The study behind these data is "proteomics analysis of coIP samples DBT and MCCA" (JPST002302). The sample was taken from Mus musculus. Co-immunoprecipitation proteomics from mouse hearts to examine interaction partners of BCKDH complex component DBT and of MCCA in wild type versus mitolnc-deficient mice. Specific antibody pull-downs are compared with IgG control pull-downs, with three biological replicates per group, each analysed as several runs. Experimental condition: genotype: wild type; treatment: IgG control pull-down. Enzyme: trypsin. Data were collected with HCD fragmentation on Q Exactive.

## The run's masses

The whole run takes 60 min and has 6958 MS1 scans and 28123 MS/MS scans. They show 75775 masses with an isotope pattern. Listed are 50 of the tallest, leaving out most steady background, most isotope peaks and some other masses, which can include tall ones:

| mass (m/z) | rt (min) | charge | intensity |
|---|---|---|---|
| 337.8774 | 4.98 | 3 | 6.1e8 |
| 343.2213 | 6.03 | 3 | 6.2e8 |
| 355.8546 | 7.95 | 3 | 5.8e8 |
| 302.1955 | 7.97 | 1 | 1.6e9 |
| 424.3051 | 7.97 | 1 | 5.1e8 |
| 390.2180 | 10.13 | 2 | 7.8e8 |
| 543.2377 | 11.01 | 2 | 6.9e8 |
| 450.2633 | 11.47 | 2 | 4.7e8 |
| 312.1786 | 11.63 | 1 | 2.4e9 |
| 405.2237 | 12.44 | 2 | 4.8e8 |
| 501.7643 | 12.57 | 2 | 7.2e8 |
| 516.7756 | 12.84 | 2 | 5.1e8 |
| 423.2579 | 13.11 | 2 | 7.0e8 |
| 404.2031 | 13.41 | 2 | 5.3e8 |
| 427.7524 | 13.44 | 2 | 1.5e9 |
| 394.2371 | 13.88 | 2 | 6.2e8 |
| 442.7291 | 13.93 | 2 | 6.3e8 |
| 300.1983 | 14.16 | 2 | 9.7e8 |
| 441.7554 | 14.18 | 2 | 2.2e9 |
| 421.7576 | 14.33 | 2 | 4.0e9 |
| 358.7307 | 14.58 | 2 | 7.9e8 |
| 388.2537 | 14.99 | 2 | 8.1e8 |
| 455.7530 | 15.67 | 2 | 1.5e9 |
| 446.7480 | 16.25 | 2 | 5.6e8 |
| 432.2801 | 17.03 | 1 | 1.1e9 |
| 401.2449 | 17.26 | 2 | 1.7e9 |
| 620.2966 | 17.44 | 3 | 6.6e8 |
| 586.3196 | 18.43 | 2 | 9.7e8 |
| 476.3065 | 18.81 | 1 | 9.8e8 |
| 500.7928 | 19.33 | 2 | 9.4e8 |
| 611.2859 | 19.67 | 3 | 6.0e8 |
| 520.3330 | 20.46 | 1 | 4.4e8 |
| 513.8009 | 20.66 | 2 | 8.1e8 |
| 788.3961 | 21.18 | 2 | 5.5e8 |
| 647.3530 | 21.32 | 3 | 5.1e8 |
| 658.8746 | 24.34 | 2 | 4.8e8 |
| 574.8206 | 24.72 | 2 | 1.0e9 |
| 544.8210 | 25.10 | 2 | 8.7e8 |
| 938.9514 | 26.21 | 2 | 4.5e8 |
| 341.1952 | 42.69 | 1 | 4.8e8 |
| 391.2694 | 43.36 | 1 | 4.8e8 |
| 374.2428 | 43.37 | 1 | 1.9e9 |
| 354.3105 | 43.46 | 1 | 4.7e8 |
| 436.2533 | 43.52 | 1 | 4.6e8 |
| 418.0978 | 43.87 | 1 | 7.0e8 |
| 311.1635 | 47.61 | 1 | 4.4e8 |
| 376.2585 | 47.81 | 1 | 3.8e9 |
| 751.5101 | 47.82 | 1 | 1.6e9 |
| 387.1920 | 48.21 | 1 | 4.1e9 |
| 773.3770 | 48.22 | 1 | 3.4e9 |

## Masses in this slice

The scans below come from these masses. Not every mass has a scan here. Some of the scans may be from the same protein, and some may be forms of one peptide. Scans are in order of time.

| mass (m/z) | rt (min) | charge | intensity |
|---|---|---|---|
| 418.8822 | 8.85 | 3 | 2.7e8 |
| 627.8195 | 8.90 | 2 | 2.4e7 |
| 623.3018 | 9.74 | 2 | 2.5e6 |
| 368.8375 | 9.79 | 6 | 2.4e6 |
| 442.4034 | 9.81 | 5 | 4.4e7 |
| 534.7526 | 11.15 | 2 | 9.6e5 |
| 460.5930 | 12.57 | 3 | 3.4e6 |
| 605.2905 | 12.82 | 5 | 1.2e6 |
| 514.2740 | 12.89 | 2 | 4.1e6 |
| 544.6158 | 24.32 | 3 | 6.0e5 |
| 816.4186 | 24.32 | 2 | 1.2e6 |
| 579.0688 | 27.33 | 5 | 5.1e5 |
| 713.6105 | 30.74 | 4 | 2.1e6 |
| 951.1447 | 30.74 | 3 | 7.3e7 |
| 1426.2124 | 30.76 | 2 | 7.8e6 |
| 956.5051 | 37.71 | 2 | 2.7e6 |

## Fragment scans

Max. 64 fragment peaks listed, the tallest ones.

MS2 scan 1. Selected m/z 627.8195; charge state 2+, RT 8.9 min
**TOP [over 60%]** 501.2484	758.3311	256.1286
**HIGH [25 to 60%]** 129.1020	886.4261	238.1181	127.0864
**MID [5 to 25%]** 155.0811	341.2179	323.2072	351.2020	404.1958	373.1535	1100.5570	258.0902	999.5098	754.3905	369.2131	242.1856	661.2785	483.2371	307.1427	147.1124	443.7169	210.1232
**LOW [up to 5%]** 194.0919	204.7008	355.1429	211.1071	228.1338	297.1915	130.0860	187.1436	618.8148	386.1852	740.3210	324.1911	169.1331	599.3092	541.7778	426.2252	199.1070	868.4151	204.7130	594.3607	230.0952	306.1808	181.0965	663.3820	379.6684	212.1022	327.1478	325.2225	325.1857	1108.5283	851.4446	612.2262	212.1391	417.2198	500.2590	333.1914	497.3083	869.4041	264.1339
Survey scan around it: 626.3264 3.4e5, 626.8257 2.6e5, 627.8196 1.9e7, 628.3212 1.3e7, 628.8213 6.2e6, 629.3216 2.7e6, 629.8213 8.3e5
Leading candidate: GPTIKPC[+57.0215]PPC[+57.0215]K
Conf.: high, 99%
Source protein: Immunoglobulin heavy constant gamma 2A (Ighg2a, P01865) (or a close relative)
Fragment assignments:
a2: 127.0864
y1-H2O: 129.1020
y1-NH3: 130.0860
y1: 147.1124
b2: 155.0811
internal PT-H2O: 181.0965
internal PT: 199.1070
a3: 228.1338
internal PC[+57.0215]-CO: 230.0952
b3-H2O: 238.1181
internal IK: 242.1856
b3: 256.1286
internal PC[+57.0215]: 258.0902
y2: 307.1427
a4: 341.2179
b4-H2O: 351.2020
internal PC[+57.0215]P: 355.1429
b4: 369.2131
y6²⁺: 379.6684
y3-H2O: 386.1852
y3: 404.1958
b8-H2O²⁺: 417.2198
b8²⁺: 426.2252
y7²⁺: 443.7169
y4-H2O: 483.2371
b5: 497.3083
y8²⁺: 500.2590
y4: 501.2484
y9-H2O²⁺: 541.7778
b6: 594.3607
y10²⁺: 599.3092
internal PC[+57.0215]PPC[+57.0215]: 612.2262
p-H2O²⁺: 618.8148
y5: 661.2785
b7: 754.3905
y6: 758.3311
b8: 851.4446
y7-NH3: 869.4041
y7: 886.4261
y8: 999.5098
y9: 1100.5570
b10: 1108.5283

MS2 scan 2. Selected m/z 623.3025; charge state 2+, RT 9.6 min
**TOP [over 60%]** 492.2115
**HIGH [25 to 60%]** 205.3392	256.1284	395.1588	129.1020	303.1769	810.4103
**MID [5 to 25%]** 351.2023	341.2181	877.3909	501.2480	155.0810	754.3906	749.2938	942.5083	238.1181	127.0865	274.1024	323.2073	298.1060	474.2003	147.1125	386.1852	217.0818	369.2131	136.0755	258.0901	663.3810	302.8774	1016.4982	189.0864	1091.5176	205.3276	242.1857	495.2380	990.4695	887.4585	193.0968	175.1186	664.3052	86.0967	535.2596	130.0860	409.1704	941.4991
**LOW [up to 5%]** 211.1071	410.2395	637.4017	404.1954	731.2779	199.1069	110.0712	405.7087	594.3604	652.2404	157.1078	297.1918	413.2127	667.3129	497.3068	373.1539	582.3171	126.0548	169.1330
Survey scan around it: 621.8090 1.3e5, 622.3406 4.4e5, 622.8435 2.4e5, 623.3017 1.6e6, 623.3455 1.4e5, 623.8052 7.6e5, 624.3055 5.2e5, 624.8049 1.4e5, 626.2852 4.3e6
Compared with scan 1, this peptide measures about 9.03 Da lighter. Shared peaks include scan 1's b2, b3, b4, b5, b6, b7 and y1. Moved by the same mass: that scan's y2 to 298.1060, y3 to 395.1588, y4 to 492.2115, y5 to 652.2404, y6 to 749.2938.
Leading candidate: GPTIKPC[+57.0215]PPC[+47.9847]K
Conf.: fairly high, 90%
Source protein: Immunoglobulin heavy constant gamma 2A (Ighg2a, P01865) (or a close relative)
Fragment assignments:
imm(L/I): 86.0967
a2: 127.0865
y1-H2O: 129.1020
y1-NH3: 130.0860
y1: 147.1125
b2: 155.0810
internal PT: 199.1069
b3-H2O: 238.1181
internal IK: 242.1857
b3: 256.1284
internal PC[+57.0215]: 258.0901
y2: 298.1060
a4: 341.2181
b4-H2O: 351.2023
b4: 369.2131
internal KPC[+57.0215]: 386.1852
y3: 395.1588
y4-H2O: 474.2003
y4: 492.2115
b5: 497.3068
b6: 594.3604
y5: 652.2404
y6: 749.2938
b7: 754.3906
y7: 877.3909
y8: 990.4695
y9: 1091.5176

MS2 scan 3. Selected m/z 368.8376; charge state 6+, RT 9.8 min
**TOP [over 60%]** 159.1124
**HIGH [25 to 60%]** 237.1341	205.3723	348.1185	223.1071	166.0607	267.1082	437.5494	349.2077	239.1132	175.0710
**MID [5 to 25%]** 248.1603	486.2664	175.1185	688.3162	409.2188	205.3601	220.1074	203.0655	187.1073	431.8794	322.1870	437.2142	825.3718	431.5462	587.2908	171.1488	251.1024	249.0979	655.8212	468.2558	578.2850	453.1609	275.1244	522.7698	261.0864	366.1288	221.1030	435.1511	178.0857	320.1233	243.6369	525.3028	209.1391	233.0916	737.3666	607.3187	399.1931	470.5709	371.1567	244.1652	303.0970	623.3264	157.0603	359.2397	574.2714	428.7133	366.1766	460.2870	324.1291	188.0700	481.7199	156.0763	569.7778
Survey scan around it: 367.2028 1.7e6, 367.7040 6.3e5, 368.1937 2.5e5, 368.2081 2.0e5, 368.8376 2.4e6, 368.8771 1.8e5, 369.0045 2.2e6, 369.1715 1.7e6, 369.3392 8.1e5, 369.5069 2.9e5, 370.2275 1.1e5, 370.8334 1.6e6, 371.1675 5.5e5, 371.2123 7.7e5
Leading candidate: N[+0.9840]SYSC[+57.0215]SVVHEGLHNHHTTK
Conf.: high, 98%
Source protein: Immunoglobulin heavy constant gamma 2A (Ighg2a, P01865) (or a close relative)
Fragment assignments:
a2: 175.0710
b2: 203.0655
y4²⁺: 243.6369
y2: 248.1603
internal HEG: 324.1291
b3-H2O: 348.1185
y3: 349.2077
b3: 366.1288
internal VHE: 366.1766
y7-H2O²⁺: 428.7133
b4-H2O: 435.1511
internal HEGL: 437.2142
y11³⁺: 437.5494
b4: 453.1609
y4-H2O: 468.2558
y12³⁺: 470.5709
y4: 486.2664
y9²⁺: 522.7698
y10-H2O²⁺: 578.2850
y10²⁺: 587.2908
y5: 623.3264
y11²⁺: 655.8212
y6: 737.3666

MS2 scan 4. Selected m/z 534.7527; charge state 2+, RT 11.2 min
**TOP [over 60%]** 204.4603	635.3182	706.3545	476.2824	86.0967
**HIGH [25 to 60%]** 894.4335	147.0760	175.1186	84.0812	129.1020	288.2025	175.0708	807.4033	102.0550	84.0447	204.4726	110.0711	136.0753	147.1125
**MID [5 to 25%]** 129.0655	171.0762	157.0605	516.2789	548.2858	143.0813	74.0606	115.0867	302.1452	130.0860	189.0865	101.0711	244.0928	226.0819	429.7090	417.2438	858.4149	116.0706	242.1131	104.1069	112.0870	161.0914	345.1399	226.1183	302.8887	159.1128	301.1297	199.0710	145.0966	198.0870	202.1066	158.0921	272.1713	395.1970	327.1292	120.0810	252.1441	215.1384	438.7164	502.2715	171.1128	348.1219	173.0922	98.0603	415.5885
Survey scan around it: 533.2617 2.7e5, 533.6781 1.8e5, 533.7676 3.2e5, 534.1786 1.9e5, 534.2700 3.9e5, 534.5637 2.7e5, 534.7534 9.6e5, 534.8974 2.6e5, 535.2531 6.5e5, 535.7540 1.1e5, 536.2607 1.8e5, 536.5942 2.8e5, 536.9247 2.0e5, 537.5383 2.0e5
Leading candidate: SSSTASMELR
Conf.: medium, 75%
Fragment assignments:
imm(T): 74.0606
imm(E-H2O): 84.0447
imm(L/I): 86.0967
imm(E): 102.0550
imm(R-NH3): 112.0870
internal TA-CO: 145.0966
a2: 147.0760
b2-H2O: 157.0605
y1-NH3: 158.0921
internal ST-CO: 161.0914
internal ST-H2O: 171.0762
internal TA: 173.0922
b2: 175.0708
y1: 175.1186
internal ST: 189.0865
b3-H2O: 244.0928
y2: 288.2025
b4-H2O: 345.1399
internal SME: 348.1219
y7-H2O²⁺: 395.1970
y3: 417.2438
y8-H2O²⁺: 438.7164
y4: 548.2858
y5: 635.3182
y6: 706.3545
y7: 807.4033
y8: 894.4335

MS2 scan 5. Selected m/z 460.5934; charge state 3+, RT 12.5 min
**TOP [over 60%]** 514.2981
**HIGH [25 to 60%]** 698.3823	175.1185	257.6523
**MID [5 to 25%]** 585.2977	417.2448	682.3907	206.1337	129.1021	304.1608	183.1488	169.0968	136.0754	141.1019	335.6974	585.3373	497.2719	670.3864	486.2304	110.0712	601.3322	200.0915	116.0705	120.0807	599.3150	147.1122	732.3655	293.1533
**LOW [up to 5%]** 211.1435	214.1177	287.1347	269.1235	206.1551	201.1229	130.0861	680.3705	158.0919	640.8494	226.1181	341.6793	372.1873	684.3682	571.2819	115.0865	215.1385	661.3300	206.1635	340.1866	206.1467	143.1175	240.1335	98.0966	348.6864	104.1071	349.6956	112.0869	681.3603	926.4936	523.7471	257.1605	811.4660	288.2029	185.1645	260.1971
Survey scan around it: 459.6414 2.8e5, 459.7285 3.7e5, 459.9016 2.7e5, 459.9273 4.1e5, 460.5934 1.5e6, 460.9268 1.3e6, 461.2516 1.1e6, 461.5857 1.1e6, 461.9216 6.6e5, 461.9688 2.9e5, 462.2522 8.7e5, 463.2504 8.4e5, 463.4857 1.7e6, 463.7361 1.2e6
Leading candidate: VNNKD[+14.0157]LPAPIER
Conf.: low, 60%
Alternatives: VNNK[+14.0157]DLPAPIER, very low, 30%
The fragments leave the site open.
Source protein: Immunoglobulin heavy constant gamma 2A (Ighg2a, P01865) (or a close relative)
Fragment assignments, assuming the first:
imm(R-NH3): 112.0869
internal PA-CO: 141.1019
y1-NH3: 158.0919
internal PA: 169.0968
y1: 175.1185
internal LP-CO: 183.1488
internal LP: 211.1435
b2: 214.1177
y4²⁺: 257.6523
y2-NH3: 287.1347
b5²⁺: 293.1533
y2: 304.1608
internal D[+14.0157]LP: 340.1866
b6²⁺: 349.6956
internal NKD[+14.0157]: 372.1873
y3: 417.2448
internal NNKD[+14.0157]: 486.2304
y4-NH3: 497.2719
y4: 514.2981
b5: 585.2977
y5: 585.3373
y11²⁺: 640.8494
a6: 670.3864
b6-H2O: 680.3705
b6-NH3: 681.3603
y6: 682.3907
b6: 698.3823

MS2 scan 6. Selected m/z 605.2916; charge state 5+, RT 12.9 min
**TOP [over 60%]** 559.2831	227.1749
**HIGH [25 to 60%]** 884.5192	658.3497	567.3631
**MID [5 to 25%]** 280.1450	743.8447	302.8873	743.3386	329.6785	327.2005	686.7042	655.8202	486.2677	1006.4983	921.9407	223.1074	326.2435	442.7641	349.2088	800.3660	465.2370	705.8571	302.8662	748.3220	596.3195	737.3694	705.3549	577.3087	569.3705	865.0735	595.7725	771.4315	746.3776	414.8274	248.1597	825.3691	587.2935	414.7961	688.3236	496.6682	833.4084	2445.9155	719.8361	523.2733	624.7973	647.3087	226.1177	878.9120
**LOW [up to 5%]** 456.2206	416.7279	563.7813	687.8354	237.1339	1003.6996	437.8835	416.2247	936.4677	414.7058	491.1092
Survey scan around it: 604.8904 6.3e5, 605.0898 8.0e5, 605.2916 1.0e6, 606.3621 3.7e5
Leading candidate: KNWVERN[+0.9840]SYSC[+57.0215]SVVHEGLHNHHTTK selected as M+2
Conf.: low, 45%
Alternatives: KN[+0.9840]WVERNSYSC[+57.0215]SVVHEGLHNHHTTK selected as M+2, very low, 25%; KNWVERNSYSC[+57.0215]SVVHEGLHNHHTTK selected as M+3, very low, 20%
The extra dalton could be deamidation or an isotope peak.
Source protein: Immunoglobulin heavy constant gamma 2A (Ighg2a, P01865) (or a close relative)
Fragment assignments, assuming the first:
b2-NH3: 226.1177
y2: 248.1597
y3: 349.2088
b7-NH3²⁺: 456.2206
y4: 486.2677
y10²⁺: 587.2935
y11-NH3²⁺: 647.3087
y11²⁺: 655.8202
y12²⁺: 705.3549
y12²⁺+i: 705.8571
y6: 737.3694
y13-NH3²⁺: 746.3776
b12-NH3²⁺: 748.3220
y16²⁺: 921.9407

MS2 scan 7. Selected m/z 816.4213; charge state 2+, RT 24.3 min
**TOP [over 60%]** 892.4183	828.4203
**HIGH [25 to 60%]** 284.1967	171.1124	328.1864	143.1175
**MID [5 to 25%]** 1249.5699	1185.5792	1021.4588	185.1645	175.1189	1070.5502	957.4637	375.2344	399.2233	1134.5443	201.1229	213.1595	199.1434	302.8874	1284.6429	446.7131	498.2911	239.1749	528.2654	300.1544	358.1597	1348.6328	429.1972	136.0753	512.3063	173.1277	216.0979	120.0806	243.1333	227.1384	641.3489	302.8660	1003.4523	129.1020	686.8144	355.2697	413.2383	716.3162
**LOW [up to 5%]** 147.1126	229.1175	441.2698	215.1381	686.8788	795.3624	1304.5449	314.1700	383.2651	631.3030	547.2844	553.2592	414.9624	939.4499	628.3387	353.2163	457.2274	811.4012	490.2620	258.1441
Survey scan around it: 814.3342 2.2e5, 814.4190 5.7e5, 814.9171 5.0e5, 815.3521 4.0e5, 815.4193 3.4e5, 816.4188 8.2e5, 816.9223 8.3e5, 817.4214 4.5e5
Leading candidate: AVLVDLEPGTM[+15.9949]DSIR
Conf.: high, 99%
Source protein: Tubulin beta-1 chain (Tubb1, A2AQ07)
Fragment assignments:
a2: 143.1175
b2: 171.1124
internal SI-CO: 173.1277
y1: 175.1189
internal VL-CO: 185.1645
internal SI: 201.1229
internal VL: 213.1595
internal LE-CO: 215.1381
internal DL: 229.1175
internal LE: 243.1333
b3: 284.1967
internal LVD: 328.1864
a4: 355.2697
internal DLE: 358.1597
y3: 375.2344
b4: 383.2651
internal LVDL: 441.2698
y8²⁺: 446.7131
internal VDLE: 457.2274
y4: 490.2620
b5: 498.2911
y7: 795.3624
y8-CH4SO: 828.4203
y8: 892.4183
y9-CH4SO: 957.4637
y9-H2O: 1003.4523
y9: 1021.4588
y10-CH4SO: 1070.5502
y10: 1134.5443
y11-CH4SO: 1185.5792
y11: 1249.5699
y12-CH4SO: 1284.6429
y12: 1348.6328

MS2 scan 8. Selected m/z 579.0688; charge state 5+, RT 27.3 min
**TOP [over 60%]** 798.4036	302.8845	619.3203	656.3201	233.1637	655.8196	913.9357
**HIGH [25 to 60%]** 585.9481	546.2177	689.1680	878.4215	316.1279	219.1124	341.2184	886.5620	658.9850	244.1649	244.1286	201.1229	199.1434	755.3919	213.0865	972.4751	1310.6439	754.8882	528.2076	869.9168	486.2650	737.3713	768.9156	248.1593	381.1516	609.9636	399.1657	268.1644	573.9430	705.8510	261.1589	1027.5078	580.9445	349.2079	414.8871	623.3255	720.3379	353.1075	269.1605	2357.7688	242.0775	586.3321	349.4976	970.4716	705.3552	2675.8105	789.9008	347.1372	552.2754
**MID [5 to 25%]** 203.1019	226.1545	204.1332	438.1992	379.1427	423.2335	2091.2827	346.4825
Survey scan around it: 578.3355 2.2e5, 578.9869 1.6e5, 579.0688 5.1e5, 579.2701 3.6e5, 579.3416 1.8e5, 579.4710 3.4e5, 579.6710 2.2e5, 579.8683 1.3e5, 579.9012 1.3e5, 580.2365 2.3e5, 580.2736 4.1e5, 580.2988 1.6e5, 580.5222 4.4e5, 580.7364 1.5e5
Relative to scan 3, the neutral mass is about 683.33 Da heavier. Shared peaks include scan 3's y2, y3, y4, y5, y6 and y11²⁺.
Leading candidate: NWVERNSYSC[+57.0215]SVVHEGLHNHHTTK
Conf.: fairly high, 90%
Source protein: Immunoglobulin heavy constant gamma 2A (Ighg2a, P01865) (or a close relative)
Fragment assignments:
y2: 248.1593
internal C[+57.0215]SV: 347.1372
y3: 349.2079
internal SVVH: 423.2335
y4: 486.2650
y15³⁺: 585.9481
y5: 623.3255
y11²⁺: 655.8196
y11²⁺+i: 656.3201
y12²⁺: 705.3552
y12²⁺+i: 705.8510
y6-NH3: 720.3379
y6: 737.3713
y13²⁺: 754.8882
y13²⁺+i: 755.3919
y14²⁺: 798.4036
y15²⁺: 878.4215
y9-NH3: 1027.5078
y11: 1310.6439

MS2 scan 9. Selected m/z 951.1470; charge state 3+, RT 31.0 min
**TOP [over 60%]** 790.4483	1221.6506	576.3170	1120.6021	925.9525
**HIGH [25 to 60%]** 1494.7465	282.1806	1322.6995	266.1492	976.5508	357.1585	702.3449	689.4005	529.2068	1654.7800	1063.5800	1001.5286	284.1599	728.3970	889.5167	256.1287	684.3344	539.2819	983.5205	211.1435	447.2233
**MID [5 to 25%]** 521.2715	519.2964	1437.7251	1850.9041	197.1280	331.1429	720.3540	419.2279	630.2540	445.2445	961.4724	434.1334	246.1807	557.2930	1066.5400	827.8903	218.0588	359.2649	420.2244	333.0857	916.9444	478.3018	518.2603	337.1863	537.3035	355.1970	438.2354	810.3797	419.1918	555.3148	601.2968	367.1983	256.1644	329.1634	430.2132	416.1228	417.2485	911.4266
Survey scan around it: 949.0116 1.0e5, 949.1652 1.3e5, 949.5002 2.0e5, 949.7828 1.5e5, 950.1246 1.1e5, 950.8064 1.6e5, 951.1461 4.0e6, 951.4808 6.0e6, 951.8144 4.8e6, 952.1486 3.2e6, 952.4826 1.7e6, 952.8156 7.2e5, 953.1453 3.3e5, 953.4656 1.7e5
Leading candidate: TTAPSVYPLAPVC[+57.0215]GDTTGSSVTLGC[+57.0215]LVK
Conf.: high, 99%
Source protein: Immunoglobulin heavy constant gamma 2A (Ighg2a, P01865) (or a close relative)
Fragment assignments:
internal PV: 197.1280
internal PL: 211.1435
internal C[+57.0215]G: 218.0588
y2: 246.1807
b3-H2O: 256.1287
internal PSV-H2O: 266.1492
internal PLA: 282.1806
internal PSV: 284.1599
internal LGC[+57.0215]: 331.1429
internal C[+57.0215]GD: 333.0857
internal APSV: 355.1970
internal PVC[+57.0215]: 357.1585
y3: 359.2649
internal GC[+57.0215]LV: 430.2132
internal C[+57.0215]GDT: 434.1334
internal YPLA: 445.2445
internal PSVY: 447.2233
internal PLAPV: 478.3018
y4: 519.2964
internal PVC[+57.0215]GD: 529.2068
b6-H2O: 539.2819
b6: 557.2930
y5: 576.3170
internal PVC[+57.0215]GDT: 630.2540
y6: 689.4005
b7-H2O: 702.3449
b7: 720.3540
y7: 790.4483
y16²⁺: 827.8903
y8: 889.5167
y18-H2O²⁺: 916.9444
y18²⁺: 925.9525
y19²⁺: 961.4724
y9: 976.5508
b10-H2O: 983.5205
b10: 1001.5286
y10: 1063.5800
y21²⁺: 1066.5400
y11: 1120.6021
y12: 1221.6506
y13: 1322.6995
y14: 1437.7251
y15: 1494.7465
y16: 1654.7800
y18: 1850.9041

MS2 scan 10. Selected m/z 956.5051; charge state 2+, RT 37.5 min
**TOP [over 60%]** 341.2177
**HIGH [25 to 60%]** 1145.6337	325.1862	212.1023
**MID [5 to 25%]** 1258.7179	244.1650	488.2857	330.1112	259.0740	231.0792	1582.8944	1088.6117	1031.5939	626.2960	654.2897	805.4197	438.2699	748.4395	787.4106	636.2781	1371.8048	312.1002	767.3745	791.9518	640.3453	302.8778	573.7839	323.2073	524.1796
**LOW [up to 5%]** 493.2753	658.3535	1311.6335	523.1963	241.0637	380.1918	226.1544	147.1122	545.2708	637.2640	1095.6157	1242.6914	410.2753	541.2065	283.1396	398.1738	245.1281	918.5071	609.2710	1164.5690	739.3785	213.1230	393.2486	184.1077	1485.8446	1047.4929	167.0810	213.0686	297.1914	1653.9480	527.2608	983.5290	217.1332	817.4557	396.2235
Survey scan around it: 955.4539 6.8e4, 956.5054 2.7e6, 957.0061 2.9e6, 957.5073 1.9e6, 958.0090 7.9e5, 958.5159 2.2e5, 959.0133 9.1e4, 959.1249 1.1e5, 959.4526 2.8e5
Leading candidate: unknown

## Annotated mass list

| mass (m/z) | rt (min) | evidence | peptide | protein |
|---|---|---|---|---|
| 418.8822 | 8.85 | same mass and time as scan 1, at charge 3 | GPTIKPC[+57.0215]PPC[+57.0215]K | Ighg2a (or a close relative) |
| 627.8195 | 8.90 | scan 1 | GPTIKPC[+57.0215]PPC[+57.0215]K | Ighg2a (or a close relative) |
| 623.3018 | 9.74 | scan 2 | GPTIKPC[+57.0215]PPC[+47.9847]K | Ighg2a (or a close relative) |
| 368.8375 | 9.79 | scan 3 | N[+0.9840]SYSC[+57.0215]SVVHEGLHNHHTTK | Ighg2a (or a close relative) |
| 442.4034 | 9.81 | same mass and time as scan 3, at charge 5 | N[+0.9840]SYSC[+57.0215]SVVHEGLHNHHTTK | Ighg2a (or a close relative) |
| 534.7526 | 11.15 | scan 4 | SSSTASMELR (uncertain) | - |
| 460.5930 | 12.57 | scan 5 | VNNKD[+14.0157]LPAPIER (site uncertain) | Ighg2a (or a close relative) |
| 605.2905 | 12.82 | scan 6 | KNWVERN[+0.9840]SYSC[+57.0215]SVVHEGLHNHHTTK selected as M+2 (uncertain) | Ighg2a (or a close relative) |
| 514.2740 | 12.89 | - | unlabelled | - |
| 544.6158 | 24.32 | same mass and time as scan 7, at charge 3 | AVLVDLEPGTM[+15.9949]DSIR | Tubb1 |
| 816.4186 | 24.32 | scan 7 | AVLVDLEPGTM[+15.9949]DSIR | Tubb1 |
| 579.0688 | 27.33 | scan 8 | NWVERNSYSC[+57.0215]SVVHEGLHNHHTTK | Ighg2a (or a close relative) |
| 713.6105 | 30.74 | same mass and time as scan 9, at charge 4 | TTAPSVYPLAPVC[+57.0215]GDTTGSSVTLGC[+57.0215]LVK | Ighg2a (or a close relative) |
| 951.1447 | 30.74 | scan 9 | TTAPSVYPLAPVC[+57.0215]GDTTGSSVTLGC[+57.0215]LVK | Ighg2a (or a close relative) |
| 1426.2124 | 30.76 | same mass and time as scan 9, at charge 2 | TTAPSVYPLAPVC[+57.0215]GDTTGSSVTLGC[+57.0215]LVK | Ighg2a (or a close relative) |
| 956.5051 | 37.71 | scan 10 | unlabelled | - |

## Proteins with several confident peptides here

- Scans 1, 2, 3, 5, 6, 8 and 9: 6 peptides of Immunoglobulin heavy constant gamma 2A (Ighg2a, P01865). These scans cover residues 2-29, 100-110, 205-216 and 297-321 of its 398 residues. Each could also come from a close relative.